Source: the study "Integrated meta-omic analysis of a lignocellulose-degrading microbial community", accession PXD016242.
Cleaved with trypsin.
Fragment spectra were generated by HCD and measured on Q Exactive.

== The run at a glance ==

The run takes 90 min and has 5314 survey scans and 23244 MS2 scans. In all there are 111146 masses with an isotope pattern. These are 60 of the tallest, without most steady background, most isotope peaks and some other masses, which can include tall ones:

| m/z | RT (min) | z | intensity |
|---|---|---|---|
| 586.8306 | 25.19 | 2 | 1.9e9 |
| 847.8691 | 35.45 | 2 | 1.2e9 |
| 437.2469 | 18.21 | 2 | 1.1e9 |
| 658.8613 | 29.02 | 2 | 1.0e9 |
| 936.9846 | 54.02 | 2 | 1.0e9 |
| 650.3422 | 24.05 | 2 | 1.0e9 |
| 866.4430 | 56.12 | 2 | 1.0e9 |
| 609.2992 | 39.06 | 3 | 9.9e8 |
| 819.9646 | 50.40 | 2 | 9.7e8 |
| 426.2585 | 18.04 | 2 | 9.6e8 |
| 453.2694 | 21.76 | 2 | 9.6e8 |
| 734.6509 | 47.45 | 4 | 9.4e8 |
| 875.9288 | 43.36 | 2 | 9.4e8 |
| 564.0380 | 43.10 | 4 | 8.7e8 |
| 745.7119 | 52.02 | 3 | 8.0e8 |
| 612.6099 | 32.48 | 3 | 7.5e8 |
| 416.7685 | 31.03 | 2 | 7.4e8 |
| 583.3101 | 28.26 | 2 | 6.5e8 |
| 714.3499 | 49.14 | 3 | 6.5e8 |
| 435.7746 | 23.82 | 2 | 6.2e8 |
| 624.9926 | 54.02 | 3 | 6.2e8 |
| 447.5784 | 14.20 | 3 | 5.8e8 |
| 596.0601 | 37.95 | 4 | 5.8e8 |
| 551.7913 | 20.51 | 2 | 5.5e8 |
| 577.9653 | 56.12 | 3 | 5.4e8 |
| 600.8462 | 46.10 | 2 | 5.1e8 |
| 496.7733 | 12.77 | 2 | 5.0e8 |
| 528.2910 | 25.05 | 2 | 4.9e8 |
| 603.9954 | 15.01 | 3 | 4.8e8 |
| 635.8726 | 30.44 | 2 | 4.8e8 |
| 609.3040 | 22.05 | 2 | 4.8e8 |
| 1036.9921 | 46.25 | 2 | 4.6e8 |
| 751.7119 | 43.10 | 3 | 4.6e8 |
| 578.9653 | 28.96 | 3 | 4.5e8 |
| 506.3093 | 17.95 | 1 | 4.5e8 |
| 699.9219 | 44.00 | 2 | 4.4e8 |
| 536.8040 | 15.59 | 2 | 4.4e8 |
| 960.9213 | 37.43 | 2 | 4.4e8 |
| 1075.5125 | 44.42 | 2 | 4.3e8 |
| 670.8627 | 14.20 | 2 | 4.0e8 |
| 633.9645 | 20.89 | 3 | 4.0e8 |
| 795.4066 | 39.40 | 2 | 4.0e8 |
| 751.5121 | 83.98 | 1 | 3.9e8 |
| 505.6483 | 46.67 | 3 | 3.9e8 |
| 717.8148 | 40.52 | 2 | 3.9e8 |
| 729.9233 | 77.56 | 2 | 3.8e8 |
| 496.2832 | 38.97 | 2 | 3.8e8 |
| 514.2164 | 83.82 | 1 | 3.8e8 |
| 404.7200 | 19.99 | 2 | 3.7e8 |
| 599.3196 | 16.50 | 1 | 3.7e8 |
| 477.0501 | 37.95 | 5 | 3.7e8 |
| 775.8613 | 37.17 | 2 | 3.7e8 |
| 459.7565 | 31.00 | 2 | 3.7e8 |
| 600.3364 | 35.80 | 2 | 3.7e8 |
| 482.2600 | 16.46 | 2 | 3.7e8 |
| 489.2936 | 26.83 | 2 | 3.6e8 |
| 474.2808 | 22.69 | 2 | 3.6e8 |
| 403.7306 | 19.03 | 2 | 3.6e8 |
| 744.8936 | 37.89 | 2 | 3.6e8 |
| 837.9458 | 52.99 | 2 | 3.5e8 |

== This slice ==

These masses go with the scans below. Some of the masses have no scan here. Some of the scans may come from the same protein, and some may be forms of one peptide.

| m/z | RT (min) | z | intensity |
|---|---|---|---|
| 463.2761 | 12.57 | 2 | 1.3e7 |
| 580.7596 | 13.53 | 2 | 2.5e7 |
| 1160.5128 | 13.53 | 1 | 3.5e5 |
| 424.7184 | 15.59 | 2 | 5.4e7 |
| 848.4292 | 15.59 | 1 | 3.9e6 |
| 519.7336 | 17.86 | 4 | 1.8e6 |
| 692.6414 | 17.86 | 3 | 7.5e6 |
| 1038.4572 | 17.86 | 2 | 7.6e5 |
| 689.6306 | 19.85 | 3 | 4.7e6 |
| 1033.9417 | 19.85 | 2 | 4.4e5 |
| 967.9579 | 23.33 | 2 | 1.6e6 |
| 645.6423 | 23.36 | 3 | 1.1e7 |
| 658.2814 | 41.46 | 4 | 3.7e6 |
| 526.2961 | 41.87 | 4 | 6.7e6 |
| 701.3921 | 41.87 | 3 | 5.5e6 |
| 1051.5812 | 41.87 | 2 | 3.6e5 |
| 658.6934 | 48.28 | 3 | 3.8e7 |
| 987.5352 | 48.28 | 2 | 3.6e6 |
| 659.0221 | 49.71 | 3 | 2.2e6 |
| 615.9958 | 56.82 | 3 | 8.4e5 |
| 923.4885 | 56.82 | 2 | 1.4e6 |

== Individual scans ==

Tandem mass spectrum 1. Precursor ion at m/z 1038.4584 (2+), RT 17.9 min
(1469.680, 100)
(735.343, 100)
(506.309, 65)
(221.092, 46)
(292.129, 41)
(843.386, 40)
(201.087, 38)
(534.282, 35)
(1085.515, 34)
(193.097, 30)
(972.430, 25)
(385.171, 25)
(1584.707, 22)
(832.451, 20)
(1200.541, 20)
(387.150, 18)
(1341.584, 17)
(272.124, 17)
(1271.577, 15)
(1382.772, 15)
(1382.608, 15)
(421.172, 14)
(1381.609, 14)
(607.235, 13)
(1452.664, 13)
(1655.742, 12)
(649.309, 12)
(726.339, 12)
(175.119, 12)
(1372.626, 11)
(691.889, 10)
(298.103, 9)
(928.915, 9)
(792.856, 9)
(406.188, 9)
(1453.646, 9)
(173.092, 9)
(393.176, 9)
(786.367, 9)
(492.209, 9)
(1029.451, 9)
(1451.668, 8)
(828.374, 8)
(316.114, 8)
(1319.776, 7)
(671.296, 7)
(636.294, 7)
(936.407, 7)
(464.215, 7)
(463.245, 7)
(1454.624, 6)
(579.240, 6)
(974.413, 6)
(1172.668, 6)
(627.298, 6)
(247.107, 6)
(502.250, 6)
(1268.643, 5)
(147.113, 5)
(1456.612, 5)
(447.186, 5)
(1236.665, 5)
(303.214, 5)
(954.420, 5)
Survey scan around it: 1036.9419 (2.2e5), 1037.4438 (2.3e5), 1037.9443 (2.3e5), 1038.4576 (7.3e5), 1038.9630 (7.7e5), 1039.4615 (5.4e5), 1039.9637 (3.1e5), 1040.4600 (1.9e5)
Peak assignments: y1 (147.11), internal TA (173.09), a2 (193.10), internal AE (201.09), b2 (221.09), internal AEA (272.12), b3 (292.13), internal EAD-H2O (298.10), y2 (303.21), internal EAD (316.11), internal ADPT (385.17), internal AEAD (387.15), a4 (393.18), b4 (421.17), y3 (463.25), a5 (464.22), b5 (492.21), y4 (534.28), a6 (579.24), b6 (607.24), internal PTADIE (627.30), y11++ (636.29), y5 (649.31), y13-H2O++ (726.34), y13++ (735.34), y6 (786.37), y14++ (792.86), y15++ (828.37), y7 (843.39), y8-H2O (954.42), y8 (972.43), parent-H2O++ (1029.45), y9 (1085.52), y10 (1200.54), y11 (1271.58), y12 (1372.63), y13-H2O (1451.67), y13-NH3 (1452.66), y13 (1469.68), y14 (1584.71), y15 (1655.74)
Match: GYAEADPTADIEGHDAC[Carbamidomethyl]RK
Match confidence: 0.99
Protein: Homoserine dehydrogenase (Cthe_1376, A3DF79, Acetivibrio thermocellus)

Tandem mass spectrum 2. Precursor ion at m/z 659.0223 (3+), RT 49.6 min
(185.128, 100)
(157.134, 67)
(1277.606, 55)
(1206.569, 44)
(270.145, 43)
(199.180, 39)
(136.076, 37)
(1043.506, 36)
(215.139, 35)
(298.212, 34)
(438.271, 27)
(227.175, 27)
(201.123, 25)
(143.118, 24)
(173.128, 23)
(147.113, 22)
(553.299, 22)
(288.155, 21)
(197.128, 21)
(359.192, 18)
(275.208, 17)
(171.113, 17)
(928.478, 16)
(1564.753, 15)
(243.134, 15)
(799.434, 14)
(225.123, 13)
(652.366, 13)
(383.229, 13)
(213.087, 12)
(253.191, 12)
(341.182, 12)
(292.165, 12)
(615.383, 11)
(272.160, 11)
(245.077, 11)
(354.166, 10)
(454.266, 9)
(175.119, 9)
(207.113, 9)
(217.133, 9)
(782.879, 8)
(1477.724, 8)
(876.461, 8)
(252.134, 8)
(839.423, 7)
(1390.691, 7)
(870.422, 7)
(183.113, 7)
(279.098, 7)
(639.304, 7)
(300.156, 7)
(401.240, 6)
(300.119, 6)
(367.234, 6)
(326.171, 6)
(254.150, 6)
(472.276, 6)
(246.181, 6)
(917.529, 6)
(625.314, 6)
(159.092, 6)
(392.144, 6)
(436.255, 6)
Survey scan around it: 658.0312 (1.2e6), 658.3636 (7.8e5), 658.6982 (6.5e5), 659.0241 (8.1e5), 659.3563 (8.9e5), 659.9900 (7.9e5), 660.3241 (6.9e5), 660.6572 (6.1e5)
Peak assignments: immonium Y (136.08), y1 (147.11), a2 (157.13), internal LS-CO (173.13), internal LS-H2O (183.11), b2 (185.13), internal IL-CO (199.18), internal LS (201.12), internal IL (227.18), internal N[Deamidated]E (245.08), internal SIA-H2O (254.15), internal LSS-H2O (270.15), internal SIA (272.16), y2 (275.21), internal YN[Deamidated] (279.10), internal LSS (288.16), internal YK (292.17), b3 (298.21), internal SSIA (359.19), internal N[Deamidated]EF (392.14), internal ILSS (401.24), y3 (438.27), y4 (553.30), y10++ (639.30), y5 (652.37), y13++ (782.88), y6 (799.43), y14++ (839.42), y7 (928.48), y8 (1043.51), y9 (1206.57), y10 (1277.61), y11 (1390.69), y12 (1477.72), y13 (1564.75)
Match: IAILSSIAYN[Deamidated]EFVDYKK
Match confidence: 0.99
Protein: Homoserine dehydrogenase (Cthe_1376, A3DF79, Acetivibrio thermocellus)

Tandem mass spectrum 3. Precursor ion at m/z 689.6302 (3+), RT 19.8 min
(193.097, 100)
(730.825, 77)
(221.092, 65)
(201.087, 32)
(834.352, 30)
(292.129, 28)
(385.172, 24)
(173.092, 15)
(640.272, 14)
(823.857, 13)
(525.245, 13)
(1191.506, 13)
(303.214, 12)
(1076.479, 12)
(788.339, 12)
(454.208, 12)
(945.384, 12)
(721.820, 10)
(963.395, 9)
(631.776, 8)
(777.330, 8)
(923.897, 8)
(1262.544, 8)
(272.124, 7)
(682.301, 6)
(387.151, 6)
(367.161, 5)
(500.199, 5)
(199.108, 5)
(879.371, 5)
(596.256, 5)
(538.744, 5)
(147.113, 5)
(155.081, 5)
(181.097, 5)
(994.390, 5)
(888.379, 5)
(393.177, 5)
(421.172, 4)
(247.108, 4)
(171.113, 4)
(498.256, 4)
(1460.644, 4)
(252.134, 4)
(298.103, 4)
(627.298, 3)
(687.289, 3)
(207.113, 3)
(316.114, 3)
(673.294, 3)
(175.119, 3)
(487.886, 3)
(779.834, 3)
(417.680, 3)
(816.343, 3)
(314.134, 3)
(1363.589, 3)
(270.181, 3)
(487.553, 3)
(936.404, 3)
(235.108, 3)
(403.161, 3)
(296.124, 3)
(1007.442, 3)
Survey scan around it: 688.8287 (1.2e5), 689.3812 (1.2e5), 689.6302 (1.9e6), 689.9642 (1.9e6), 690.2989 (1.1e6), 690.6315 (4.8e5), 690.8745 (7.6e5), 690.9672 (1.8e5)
Relative to scan 1, the neutral mass is about 9.03 Da lighter. The peaks in common include that scan's b2, b3, b4, y1 and y2. Moved by the same mass: that scan's y3 to 454.21, y4 to 525.25, y5 to 640.27, y6 to 777.33, y7 to 834.35.
Peak assignments: y1 (147.11), internal TA-H2O (155.08), internal PT-CO (171.11), internal TA (173.09), internal PT-H2O (181.10), a2 (193.10), internal PT (199.11), internal AE (201.09), internal YA-CO (207.11), b2 (221.09), internal YA (235.11), internal AEA (272.12), b3 (292.13), internal DPT-H2O (296.12), internal EAD-H2O (298.10), y2 (303.21), internal DPT (314.13), internal EAD (316.11), internal ADPT (385.17), internal AEAD (387.15), a4 (393.18), b4-H2O (403.16), y7++ (417.68), b4 (421.17), y3 (454.21), internal PTADI (498.26), y4 (525.25), y9++ (538.74), y10++ (596.26), internal PTADIE (627.30), y11++ (631.78), y5 (640.27), y12-H2O++ (673.29), y12++ (682.30), y13-H2O++ (721.82), y13++ (730.83), y6 (777.33), y14++ (788.34), y7-H2O (816.34), y15++ (823.86), y7 (834.35), y16-H2O++ (879.37), y16++ (888.38), y17++ (923.90), y8-H2O (945.38), y8 (963.40), y9 (1076.48), y10 (1191.51), y11 (1262.54), y12 (1363.59), y13 (1460.64)
Match: GYAEADPTADIEGHDAC[Trioxidation]RK
Match confidence: 0.90
Protein: Homoserine dehydrogenase (Cthe_1376, A3DF79, Acetivibrio thermocellus)

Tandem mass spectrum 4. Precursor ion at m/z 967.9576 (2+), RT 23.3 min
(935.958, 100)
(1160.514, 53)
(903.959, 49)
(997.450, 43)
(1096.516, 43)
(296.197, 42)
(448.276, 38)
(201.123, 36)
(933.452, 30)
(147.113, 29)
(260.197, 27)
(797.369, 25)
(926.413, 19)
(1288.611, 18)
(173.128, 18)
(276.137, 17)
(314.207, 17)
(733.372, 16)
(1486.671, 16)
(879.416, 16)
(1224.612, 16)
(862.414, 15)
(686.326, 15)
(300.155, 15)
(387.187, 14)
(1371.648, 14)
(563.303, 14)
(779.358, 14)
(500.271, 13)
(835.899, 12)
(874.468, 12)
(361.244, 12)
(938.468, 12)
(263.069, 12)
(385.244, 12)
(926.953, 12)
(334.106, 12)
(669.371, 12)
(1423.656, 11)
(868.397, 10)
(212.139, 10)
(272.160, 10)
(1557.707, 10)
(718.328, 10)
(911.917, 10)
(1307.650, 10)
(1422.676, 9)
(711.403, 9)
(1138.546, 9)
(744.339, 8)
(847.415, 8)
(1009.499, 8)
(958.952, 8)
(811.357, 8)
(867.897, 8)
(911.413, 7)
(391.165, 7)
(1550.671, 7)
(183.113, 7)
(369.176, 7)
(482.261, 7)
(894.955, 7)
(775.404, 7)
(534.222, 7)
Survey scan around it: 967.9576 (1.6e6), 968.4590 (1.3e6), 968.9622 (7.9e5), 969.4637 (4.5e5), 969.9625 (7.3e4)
Peak assignments: y1 (147.11), a2 (173.13), b2-H2O (183.11), b2 (201.12), y2 (260.20), internal DM[Oxidation] (263.07), internal SLA (272.16), internal M[Oxidation]K (276.14), b3-H2O (296.20), internal LAD (300.16), b3 (314.21), internal ADM[Oxidation] (334.11), y3 (361.24), b4 (385.24), internal SLAD (387.19), internal DM[Oxidation]K (391.17), y4 (448.28), b5-H2O (482.26), b5 (500.27), y5 (563.30), y12-CH4SO++ (686.33), b7-CH4SO (711.40), y12++ (718.33), y7-CH4SO (733.37), b7 (775.40), y7-H2O (779.36), y7 (797.37), y14++ (811.36), y15-CH4SO++ (835.90), y8-CH4SO (862.41), y15++ (867.90), y15++ isotope (868.40), b8-CH4SO (874.47), y16-CH4SO++ (879.42), y16++ (911.41), y16++ isotope (911.92), y8 (926.41), y9-CH4SO (933.45), parent-CH4SO++ (935.96), b8 (938.47), parent-H2O++ (958.95), y9 (997.45), b9 (1009.50), y10-CH4SO (1096.52), b10 (1138.55), y10 (1160.51), y11-CH4SO (1224.61), y11 (1288.61), y12-CH4SO (1371.65), y13-CH4SO (1486.67), y13 (1550.67), y14-CH4SO (1557.71)
Match: ISLADM[Oxidation]KYAESM[Oxidation]DSTIK
Match confidence: 0.99
Protein: Homoserine dehydrogenase (Cthe_1376, A3DF79, Acetivibrio thermocellus)

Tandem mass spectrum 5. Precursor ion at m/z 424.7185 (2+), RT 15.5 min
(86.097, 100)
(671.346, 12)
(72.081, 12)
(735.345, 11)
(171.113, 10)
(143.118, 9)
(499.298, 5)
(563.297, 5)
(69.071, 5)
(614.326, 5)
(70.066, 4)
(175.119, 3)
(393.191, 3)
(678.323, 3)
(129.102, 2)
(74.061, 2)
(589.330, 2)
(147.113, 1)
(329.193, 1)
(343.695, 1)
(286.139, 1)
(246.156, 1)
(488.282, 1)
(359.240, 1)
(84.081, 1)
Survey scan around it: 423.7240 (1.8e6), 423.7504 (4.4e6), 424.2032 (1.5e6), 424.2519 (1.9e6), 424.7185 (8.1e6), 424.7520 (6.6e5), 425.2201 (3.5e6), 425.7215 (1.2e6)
Peak assignments: immonium L/I (86.10), a2 (143.12), b2 (171.11), y1 (175.12), y2 (246.16), b3 (286.14), y3-CH4SO (329.19), y3 (393.19), y5-CH4SO (499.30), y5 (563.30), y6-CH4SO (614.33), y7-CH4SO (671.35), y6 (678.32), y7 (735.35)
Match: IGDGIM[Oxidation]AR
Match confidence: 0.99
Protein: Homoserine dehydrogenase (Cthe_1376, A3DF79, Acetivibrio thermocellus)

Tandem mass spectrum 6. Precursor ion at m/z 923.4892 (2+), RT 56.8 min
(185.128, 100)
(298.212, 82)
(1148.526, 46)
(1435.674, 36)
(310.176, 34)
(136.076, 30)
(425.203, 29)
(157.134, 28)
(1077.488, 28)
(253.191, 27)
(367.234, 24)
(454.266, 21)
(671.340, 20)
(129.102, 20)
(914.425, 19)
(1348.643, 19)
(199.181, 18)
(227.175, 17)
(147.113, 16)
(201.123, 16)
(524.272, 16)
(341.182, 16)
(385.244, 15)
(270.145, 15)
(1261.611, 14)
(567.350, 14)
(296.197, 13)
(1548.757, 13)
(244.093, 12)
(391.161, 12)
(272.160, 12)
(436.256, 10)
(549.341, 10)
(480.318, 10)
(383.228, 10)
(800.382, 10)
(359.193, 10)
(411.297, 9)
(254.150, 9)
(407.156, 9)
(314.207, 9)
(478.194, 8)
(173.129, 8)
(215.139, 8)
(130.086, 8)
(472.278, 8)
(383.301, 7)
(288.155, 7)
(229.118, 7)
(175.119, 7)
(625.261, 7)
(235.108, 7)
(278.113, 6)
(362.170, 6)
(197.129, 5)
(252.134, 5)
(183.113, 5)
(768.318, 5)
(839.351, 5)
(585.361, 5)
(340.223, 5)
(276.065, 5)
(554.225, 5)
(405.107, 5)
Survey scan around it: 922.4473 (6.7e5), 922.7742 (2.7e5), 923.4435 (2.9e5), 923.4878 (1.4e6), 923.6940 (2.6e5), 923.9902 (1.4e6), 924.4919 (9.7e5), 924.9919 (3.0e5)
Against scan 2, this peptide measures about 129.08 Da lighter. Recurring here: scan 2's b2, b3 and y1. Shifted by that mass: scan 2's y8 to 914.43 (y7 here), y9 to 1077.49 (y8 here), y10 to 1148.53 (y9 here), y11 to 1261.61 (y10 here), y12 to 1348.64 (y11 here).
Peak assignments: y1-H2O (129.10), y1-NH3 (130.09), immonium Y (136.08), y1 (147.11), a2 (157.13), internal LS-CO (173.13), internal LS-H2O (183.11), b2 (185.13), internal IL-CO (199.18), internal LS (201.12), internal IL (227.18), internal AY (235.11), internal NE (244.09), internal SIA-H2O (254.15), internal LSS-H2O (270.15), internal SIA (272.16), internal YN (278.11), internal LSS (288.16), internal ILS-H2O (296.20), b3 (298.21), y2 (310.18), internal ILS (314.21), internal SSIA (359.19), internal FVD (362.17), a4 (383.30), internal AILS (385.24), internal NEF (391.16), internal YNE (407.16), b4 (411.30), y3 (425.20), internal AYNE (478.19), b5-H2O (480.32), y4 (524.27), internal YNEF (554.23), b6-H2O (567.35), b6 (585.36), y5 (671.34), y6 (800.38), y7 (914.43), y8 (1077.49), y9 (1148.53), y10 (1261.61), y11 (1348.64), y12 (1435.67), y13 (1548.76)
Match: IAILSSIAYNEFVDYK
Match confidence: 0.99
Protein: Homoserine dehydrogenase (Cthe_1376, A3DF79, Acetivibrio thermocellus)

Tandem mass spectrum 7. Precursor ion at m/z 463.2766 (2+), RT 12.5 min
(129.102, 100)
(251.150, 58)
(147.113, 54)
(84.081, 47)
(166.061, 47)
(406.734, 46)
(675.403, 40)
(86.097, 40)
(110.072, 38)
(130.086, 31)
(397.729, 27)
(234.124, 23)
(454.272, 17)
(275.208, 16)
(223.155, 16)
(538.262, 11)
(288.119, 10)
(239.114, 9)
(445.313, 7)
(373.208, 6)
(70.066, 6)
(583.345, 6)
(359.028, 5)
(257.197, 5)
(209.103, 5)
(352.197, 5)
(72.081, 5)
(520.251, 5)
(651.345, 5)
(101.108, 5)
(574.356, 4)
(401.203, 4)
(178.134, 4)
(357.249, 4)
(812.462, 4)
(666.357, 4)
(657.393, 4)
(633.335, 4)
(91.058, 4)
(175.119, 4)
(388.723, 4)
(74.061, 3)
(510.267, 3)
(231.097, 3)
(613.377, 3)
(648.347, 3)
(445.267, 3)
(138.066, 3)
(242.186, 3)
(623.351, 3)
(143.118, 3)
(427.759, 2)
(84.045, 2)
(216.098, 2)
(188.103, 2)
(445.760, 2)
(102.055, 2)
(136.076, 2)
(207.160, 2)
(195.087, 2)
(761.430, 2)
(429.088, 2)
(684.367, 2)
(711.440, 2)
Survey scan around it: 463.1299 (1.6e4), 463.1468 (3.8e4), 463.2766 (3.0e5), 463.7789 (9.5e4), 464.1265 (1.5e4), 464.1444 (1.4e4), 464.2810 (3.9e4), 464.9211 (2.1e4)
Peak assignments: immonium T (74.06), immonium E-H2O (84.05), immonium K-NH3 (84.08), immonium L/I (86.10), immonium K (101.11), immonium E (102.06), immonium H (110.07), y1-H2O (129.10), y1-NH3 (130.09), y1 (147.11), a2 (223.16), internal TE (231.10), internal HT (239.11), internal IK (242.19), b2 (251.15), y2-H2O (257.20), y2 (275.21), internal TEG (288.12), b3 (352.20), y7-H2O++ (397.73), internal TEGI (401.20), y7++ (406.73), y4 (445.31), parent-H2O++ (454.27), a5 (510.27), b5-H2O (520.25), b5 (538.26), y5 (574.36), a6 (623.35), b6-H2O (633.34), b6 (651.35), y6-H2O (657.39), y6 (675.40), b7-H2O (761.43), y7 (812.46)
Match: IHTEGIKK
Match confidence: 0.99
Protein: Homoserine dehydrogenase (Cthe_1376, A3DF79, Acetivibrio thermocellus)

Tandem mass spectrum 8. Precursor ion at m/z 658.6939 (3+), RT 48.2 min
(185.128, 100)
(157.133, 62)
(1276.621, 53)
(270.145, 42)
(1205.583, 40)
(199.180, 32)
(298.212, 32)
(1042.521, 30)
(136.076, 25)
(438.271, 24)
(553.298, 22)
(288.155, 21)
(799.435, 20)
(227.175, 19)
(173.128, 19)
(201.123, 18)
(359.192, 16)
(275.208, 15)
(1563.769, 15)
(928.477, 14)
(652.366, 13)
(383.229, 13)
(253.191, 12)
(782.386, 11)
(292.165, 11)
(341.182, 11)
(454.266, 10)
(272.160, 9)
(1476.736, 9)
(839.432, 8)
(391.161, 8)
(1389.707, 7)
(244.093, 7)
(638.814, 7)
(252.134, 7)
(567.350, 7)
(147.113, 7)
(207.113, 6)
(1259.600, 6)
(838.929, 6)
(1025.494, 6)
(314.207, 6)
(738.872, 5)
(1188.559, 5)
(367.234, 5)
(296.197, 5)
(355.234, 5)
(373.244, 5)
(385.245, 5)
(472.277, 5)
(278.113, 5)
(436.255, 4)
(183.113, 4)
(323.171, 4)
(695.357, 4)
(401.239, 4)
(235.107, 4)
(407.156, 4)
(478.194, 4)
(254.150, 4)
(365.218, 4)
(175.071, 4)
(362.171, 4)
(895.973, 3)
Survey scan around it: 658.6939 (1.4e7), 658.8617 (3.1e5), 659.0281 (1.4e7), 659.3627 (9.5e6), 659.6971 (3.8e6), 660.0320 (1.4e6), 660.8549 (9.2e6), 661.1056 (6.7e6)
Relative to scan 2, the neutral mass is about 0.99 Da lighter. Recurring here: that scan's b3, y1, y2, y3, y4, y5, y6 and y7. Moved by the same mass, divided by the ion's charge: scan 2's y8 to 1042.52, y9 to 1205.58, y10 to 1276.62, y10++ to 638.81, y11 to 1389.71.
Peak assignments: immonium Y (136.08), y1 (147.11), a2 (157.13), internal LS-CO (173.13), internal SS (175.07), internal LS-H2O (183.11), b2 (185.13), internal IL-CO (199.18), internal LS (201.12), internal AY-CO (207.11), internal IL (227.18), internal AY (235.11), internal NE (244.09), internal SIA-H2O (254.15), internal LSS-H2O (270.15), internal SIA (272.16), y2 (275.21), internal YN (278.11), internal LSS (288.16), internal YK (292.17), internal ILS-H2O (296.20), b3 (298.21), internal ILS (314.21), internal SSIA (359.19), internal FVD (362.17), internal AILS (385.25), internal NEF (391.16), internal ILSS (401.24), internal YNE (407.16), y3 (438.27), internal AYNE (478.19), y4 (553.30), b6-H2O (567.35), y10++ (638.81), y5 (652.37), y11++ (695.36), y12++ (738.87), y13++ (782.39), y6 (799.44), y14++ (838.93), y14++ isotope (839.43), y7 (928.48), y8-NH3 (1025.49), y8 (1042.52), y9-NH3 (1188.56), y9 (1205.58), y10-NH3 (1259.60), y10 (1276.62), y11 (1389.71), y12 (1476.74), y13 (1563.77)
Match: IAILSSIAYNEFVDYKK
Match confidence: 0.99
Protein: Homoserine dehydrogenase (Cthe_1376, A3DF79, Acetivibrio thermocellus)

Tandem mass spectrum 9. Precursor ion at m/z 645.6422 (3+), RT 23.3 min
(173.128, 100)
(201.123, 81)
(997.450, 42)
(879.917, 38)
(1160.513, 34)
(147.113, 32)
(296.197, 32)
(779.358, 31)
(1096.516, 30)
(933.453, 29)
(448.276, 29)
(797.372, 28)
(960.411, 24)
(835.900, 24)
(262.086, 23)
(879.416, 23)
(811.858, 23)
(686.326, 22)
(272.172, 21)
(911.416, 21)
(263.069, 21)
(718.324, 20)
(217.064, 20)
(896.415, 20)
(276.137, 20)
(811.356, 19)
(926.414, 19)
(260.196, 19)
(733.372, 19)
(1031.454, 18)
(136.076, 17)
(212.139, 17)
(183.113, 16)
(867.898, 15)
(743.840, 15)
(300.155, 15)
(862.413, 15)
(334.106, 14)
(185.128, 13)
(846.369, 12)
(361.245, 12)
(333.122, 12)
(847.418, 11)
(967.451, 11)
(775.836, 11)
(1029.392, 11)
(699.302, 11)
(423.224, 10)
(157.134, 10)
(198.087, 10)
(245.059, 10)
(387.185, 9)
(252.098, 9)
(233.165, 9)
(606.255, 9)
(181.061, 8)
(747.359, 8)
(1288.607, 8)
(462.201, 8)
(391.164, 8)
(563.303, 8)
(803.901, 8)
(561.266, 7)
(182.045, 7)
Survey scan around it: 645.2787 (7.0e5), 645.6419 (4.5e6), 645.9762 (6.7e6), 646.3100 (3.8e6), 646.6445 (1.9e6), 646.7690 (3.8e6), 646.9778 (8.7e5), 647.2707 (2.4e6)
The same neutral mass as scan 4, in a different charge state and at about the same time. Recurring here: scan 4's y8, y9, y10, y11, y12++, y14++, y15++ and y16++.
Peak assignments: immonium Y (136.08), y1 (147.11), internal LA-CO (157.13), a2 (173.13), b2-H2O (183.11), internal LA (185.13), b2 (201.12), y2 (260.20), internal DM[Oxidation] (263.07), internal M[Oxidation]K (276.14), b3-H2O (296.20), internal LAD (300.16), internal ADM[Oxidation] (334.11), y3 (361.25), internal SLAD (387.19), internal DM[Oxidation]K (391.16), y4 (448.28), internal ADM[Oxidation]K (462.20), b10-NH3++ (561.27), y5 (563.30), y12-CH4SO++ (686.33), y12++ (718.32), y7-CH4SO (733.37), y13-CH4SO++ (743.84), y13++ (775.84), y7-H2O (779.36), y7 (797.37), y14++ (811.36), y14++ isotope (811.86), y15-CH4SO++ (835.90), y8-CH4SO (862.41), y15++ (867.90), y16-CH4SO++ (879.42), y16-CH4SO++ isotope (879.92), y16++ (911.42), y8 (926.41), y9-CH4SO (933.45), y9 (997.45), y10-CH4SO (1096.52), y10 (1160.51), y11 (1288.61)
Match: ISLADM[Oxidation]KYAESM[Oxidation]DSTIK
Match confidence: 0.99
Protein: Homoserine dehydrogenase (Cthe_1376, A3DF79, Acetivibrio thermocellus)

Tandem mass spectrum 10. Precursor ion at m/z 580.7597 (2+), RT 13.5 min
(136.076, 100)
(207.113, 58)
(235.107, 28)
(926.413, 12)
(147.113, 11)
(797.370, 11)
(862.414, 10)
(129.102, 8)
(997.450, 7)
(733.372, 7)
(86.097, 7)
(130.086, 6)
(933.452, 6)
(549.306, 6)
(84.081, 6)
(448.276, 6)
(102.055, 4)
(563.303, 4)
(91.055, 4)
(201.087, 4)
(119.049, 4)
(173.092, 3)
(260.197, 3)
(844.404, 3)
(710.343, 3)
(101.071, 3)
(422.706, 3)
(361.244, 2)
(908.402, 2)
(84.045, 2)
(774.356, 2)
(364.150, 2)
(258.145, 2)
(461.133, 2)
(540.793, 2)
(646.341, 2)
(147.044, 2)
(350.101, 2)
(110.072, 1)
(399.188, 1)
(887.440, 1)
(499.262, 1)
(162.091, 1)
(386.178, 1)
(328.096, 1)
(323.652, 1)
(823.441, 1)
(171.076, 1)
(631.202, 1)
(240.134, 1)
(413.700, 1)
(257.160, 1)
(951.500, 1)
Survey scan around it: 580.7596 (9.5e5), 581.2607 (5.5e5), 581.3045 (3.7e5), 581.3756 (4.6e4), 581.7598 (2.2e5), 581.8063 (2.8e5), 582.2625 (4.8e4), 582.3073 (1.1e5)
Relative to scan 4, the neutral mass is about 774.40 Da lighter. The peaks in common include scan 4's y1, y2, y3, y4, y5, y7, y8 and y9. Shifted by that mass: scan 4's b9 to 235.11 (b2 here), b10 to 364.15 (b3 here).
Peak assignments: immonium E-H2O (84.05), immonium K-NH3 (84.08), immonium L/I (86.10), immonium E (102.06), y1-H2O (129.10), y1-NH3 (130.09), immonium Y (136.08), y1 (147.11), internal AE-CO (173.09), internal AE (201.09), a2 (207.11), b2 (235.11), y2 (260.20), internal SM[Oxidation]D (350.10), y3 (361.24), b3 (364.15), y7++ (399.19), y4 (448.28), y5 (563.30), y6-CH4SO (646.34), y6 (710.34), y7-CH4SO (733.37), y7 (797.37), y8-CH4SO (862.41), y8-H2O (908.40), y8 (926.41), y9-CH4SO (933.45), y9 (997.45)
Match: YAESM[Oxidation]DSTIK
Match confidence: 0.99
Protein: Homoserine dehydrogenase (Cthe_1376, A3DF79, Acetivibrio thermocellus)

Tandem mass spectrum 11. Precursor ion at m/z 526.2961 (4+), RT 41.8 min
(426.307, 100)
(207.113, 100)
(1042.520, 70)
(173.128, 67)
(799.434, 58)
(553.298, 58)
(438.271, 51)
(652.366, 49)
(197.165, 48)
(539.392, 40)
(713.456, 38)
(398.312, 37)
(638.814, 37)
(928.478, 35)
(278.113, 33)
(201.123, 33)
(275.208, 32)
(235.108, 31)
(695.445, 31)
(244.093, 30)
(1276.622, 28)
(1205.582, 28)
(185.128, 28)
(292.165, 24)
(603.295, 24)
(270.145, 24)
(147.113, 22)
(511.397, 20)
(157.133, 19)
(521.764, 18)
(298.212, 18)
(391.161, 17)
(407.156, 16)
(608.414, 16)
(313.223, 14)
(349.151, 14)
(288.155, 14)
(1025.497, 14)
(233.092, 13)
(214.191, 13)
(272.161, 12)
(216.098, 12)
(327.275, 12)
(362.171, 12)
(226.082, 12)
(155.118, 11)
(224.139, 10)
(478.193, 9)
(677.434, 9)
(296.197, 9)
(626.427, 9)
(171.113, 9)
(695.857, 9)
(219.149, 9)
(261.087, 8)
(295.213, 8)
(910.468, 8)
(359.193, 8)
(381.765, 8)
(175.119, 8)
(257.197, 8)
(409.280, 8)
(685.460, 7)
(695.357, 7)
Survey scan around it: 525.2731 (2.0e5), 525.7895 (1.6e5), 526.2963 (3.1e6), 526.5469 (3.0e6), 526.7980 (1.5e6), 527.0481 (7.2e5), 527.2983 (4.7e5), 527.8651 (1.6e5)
Against scan 8, this peptide measures about 128.10 Da heavier. Shared peaks include scan 8's y5, y6, y7, y8, y9, y10, y10++ and y11++. Moved by the same mass: that scan's b2 to 313.22 (b3 here), b3 to 426.31 (b4 here).
Peak assignments: y1 (147.11), internal IA-CO (157.13), internal LS-CO (173.13), internal IA (185.13), internal LS (201.12), internal AY-CO (207.11), a2 (214.19), internal NE-CO (216.10), internal NE-H2O (226.08), internal AY (235.11), internal NE (244.09), y2-H2O (257.20), internal LSS-H2O (270.15), internal SIA (272.16), y2 (275.21), internal YN (278.11), internal LSS (288.16), internal YK (292.17), b3-H2O (295.21), b3-NH3 (296.20), internal IAI (298.21), b3 (313.22), internal AYN (349.15), internal SSIA (359.19), internal FVD (362.17), internal NEF (391.16), a4 (398.31), internal YNE (407.16), b4-NH3 (409.28), b4 (426.31), y3 (438.27), internal AYNE (478.19), a5 (511.40), y8++ (521.76), b5 (539.39), y4 (553.30), y9++ (603.30), b6-H2O (608.41), b6 (626.43), y10++ (638.81), y5 (652.37), a7 (685.46), y11++ (695.36), b7-H2O (695.45), y11++ isotope (695.86), b7 (713.46), y6 (799.43), y7-H2O (910.47), y7 (928.48), y8-NH3 (1025.50), y8 (1042.52), y9 (1205.58), y10 (1276.62)
Match: KIAILSSIAYNEFVDYKK
Match confidence: 0.99
Protein: Homoserine dehydrogenase (Cthe_1376, A3DF79, Acetivibrio thermocellus)

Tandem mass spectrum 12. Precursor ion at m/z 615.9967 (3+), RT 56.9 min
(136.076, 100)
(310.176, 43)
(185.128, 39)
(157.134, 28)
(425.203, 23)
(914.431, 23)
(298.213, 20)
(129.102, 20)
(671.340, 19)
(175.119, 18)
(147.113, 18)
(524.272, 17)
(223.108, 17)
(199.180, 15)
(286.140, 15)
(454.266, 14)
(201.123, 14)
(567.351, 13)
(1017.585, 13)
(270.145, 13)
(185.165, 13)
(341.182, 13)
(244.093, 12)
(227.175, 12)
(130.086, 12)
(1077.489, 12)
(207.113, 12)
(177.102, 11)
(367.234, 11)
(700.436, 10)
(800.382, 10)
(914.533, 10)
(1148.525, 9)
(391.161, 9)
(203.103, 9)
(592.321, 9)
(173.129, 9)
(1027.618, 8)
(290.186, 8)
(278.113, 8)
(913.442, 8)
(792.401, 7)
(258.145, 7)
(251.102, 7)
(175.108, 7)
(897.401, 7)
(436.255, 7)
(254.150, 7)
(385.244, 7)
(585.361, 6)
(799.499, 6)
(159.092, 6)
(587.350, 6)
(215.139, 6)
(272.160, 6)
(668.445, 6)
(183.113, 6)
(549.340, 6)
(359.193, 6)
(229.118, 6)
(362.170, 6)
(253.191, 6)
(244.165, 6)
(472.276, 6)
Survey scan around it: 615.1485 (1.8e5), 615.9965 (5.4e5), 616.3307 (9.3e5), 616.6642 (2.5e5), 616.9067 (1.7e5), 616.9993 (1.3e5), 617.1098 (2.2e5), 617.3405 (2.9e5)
The same neutral mass as scan 6, in a different charge state and at about the same time. Recurring here: that scan's y2, y3, y4, y5, y6, y7, y8 and y9.
Peak assignments: y1-H2O (129.10), y1-NH3 (130.09), immonium Y (136.08), y1 (147.11), a2 (157.13), internal LS-CO (173.13), internal LS-H2O (183.11), b2 (185.13), internal IL-CO (199.18), internal LS (201.12), internal IL (227.18), internal NE (244.09), internal SIA-H2O (254.15), internal SIA (272.16), internal YN (278.11), b3 (298.21), y2 (310.18), internal SSIA (359.19), internal FVD (362.17), internal AILS (385.24), internal NEF (391.16), y3 (425.20), y4 (524.27), b6-H2O (567.35), b6 (585.36), y5 (671.34), y6 (800.38), y7-NH3 (897.40), y7 (914.43), b9-H2O (914.53), y8 (1077.49), y9 (1148.53)
Match: IAILSSIAYNEFVDYK
Match confidence: 0.99
Protein: Homoserine dehydrogenase (Cthe_1376, A3DF79, Acetivibrio thermocellus)

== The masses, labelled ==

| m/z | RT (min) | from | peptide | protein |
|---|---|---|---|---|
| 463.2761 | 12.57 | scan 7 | IHTEGIKK | Homoserine dehydrogenase (A3DF79) |
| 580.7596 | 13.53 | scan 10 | YAESM[Oxidation]DSTIK | Homoserine dehydrogenase (A3DF79) |
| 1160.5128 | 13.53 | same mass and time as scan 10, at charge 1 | YAESM[Oxidation]DSTIK | Homoserine dehydrogenase (A3DF79) |
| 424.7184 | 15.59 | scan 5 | IGDGIM[Oxidation]AR | Homoserine dehydrogenase (A3DF79) |
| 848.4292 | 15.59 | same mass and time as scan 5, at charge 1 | IGDGIM[Oxidation]AR | Homoserine dehydrogenase (A3DF79) |
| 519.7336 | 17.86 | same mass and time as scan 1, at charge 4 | GYAEADPTADIEGHDAC[Carbamidomethyl]RK | Homoserine dehydrogenase (A3DF79) |
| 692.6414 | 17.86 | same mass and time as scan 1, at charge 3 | GYAEADPTADIEGHDAC[Carbamidomethyl]RK | Homoserine dehydrogenase (A3DF79) |
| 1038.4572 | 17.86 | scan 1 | GYAEADPTADIEGHDAC[Carbamidomethyl]RK | Homoserine dehydrogenase (A3DF79) |
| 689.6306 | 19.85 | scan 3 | GYAEADPTADIEGHDAC[Trioxidation]RK | Homoserine dehydrogenase (A3DF79) |
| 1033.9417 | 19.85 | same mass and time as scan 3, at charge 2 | GYAEADPTADIEGHDAC[Trioxidation]RK | Homoserine dehydrogenase (A3DF79) |
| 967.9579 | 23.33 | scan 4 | ISLADM[Oxidation]KYAESM[Oxidation]DSTIK | Homoserine dehydrogenase (A3DF79) |
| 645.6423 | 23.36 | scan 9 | ISLADM[Oxidation]KYAESM[Oxidation]DSTIK | Homoserine dehydrogenase (A3DF79) |
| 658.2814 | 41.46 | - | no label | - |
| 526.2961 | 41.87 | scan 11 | KIAILSSIAYNEFVDYKK | Homoserine dehydrogenase (A3DF79) |
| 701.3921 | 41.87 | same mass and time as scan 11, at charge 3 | KIAILSSIAYNEFVDYKK | Homoserine dehydrogenase (A3DF79) |
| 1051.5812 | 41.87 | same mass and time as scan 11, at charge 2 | KIAILSSIAYNEFVDYKK | Homoserine dehydrogenase (A3DF79) |
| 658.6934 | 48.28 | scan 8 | IAILSSIAYNEFVDYKK | Homoserine dehydrogenase (A3DF79) |
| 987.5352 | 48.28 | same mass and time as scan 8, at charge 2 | IAILSSIAYNEFVDYKK | Homoserine dehydrogenase (A3DF79) |
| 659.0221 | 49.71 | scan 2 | IAILSSIAYN[Deamidated]EFVDYKK | Homoserine dehydrogenase (A3DF79) |
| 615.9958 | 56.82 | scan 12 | IAILSSIAYNEFVDYK | Homoserine dehydrogenase (A3DF79) |
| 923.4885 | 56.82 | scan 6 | IAILSSIAYNEFVDYK | Homoserine dehydrogenase (A3DF79) |

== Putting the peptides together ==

- Scans 1, 2, 3, 4, 5, 6, 7, 8, 9, 10, 11 and 12: 8 peptides of Homoserine dehydrogenase (Cthe_1376, A3DF79, Acetivibrio thermocellus). These scans cover residues 182-242 and 250-257 of its 415 residues.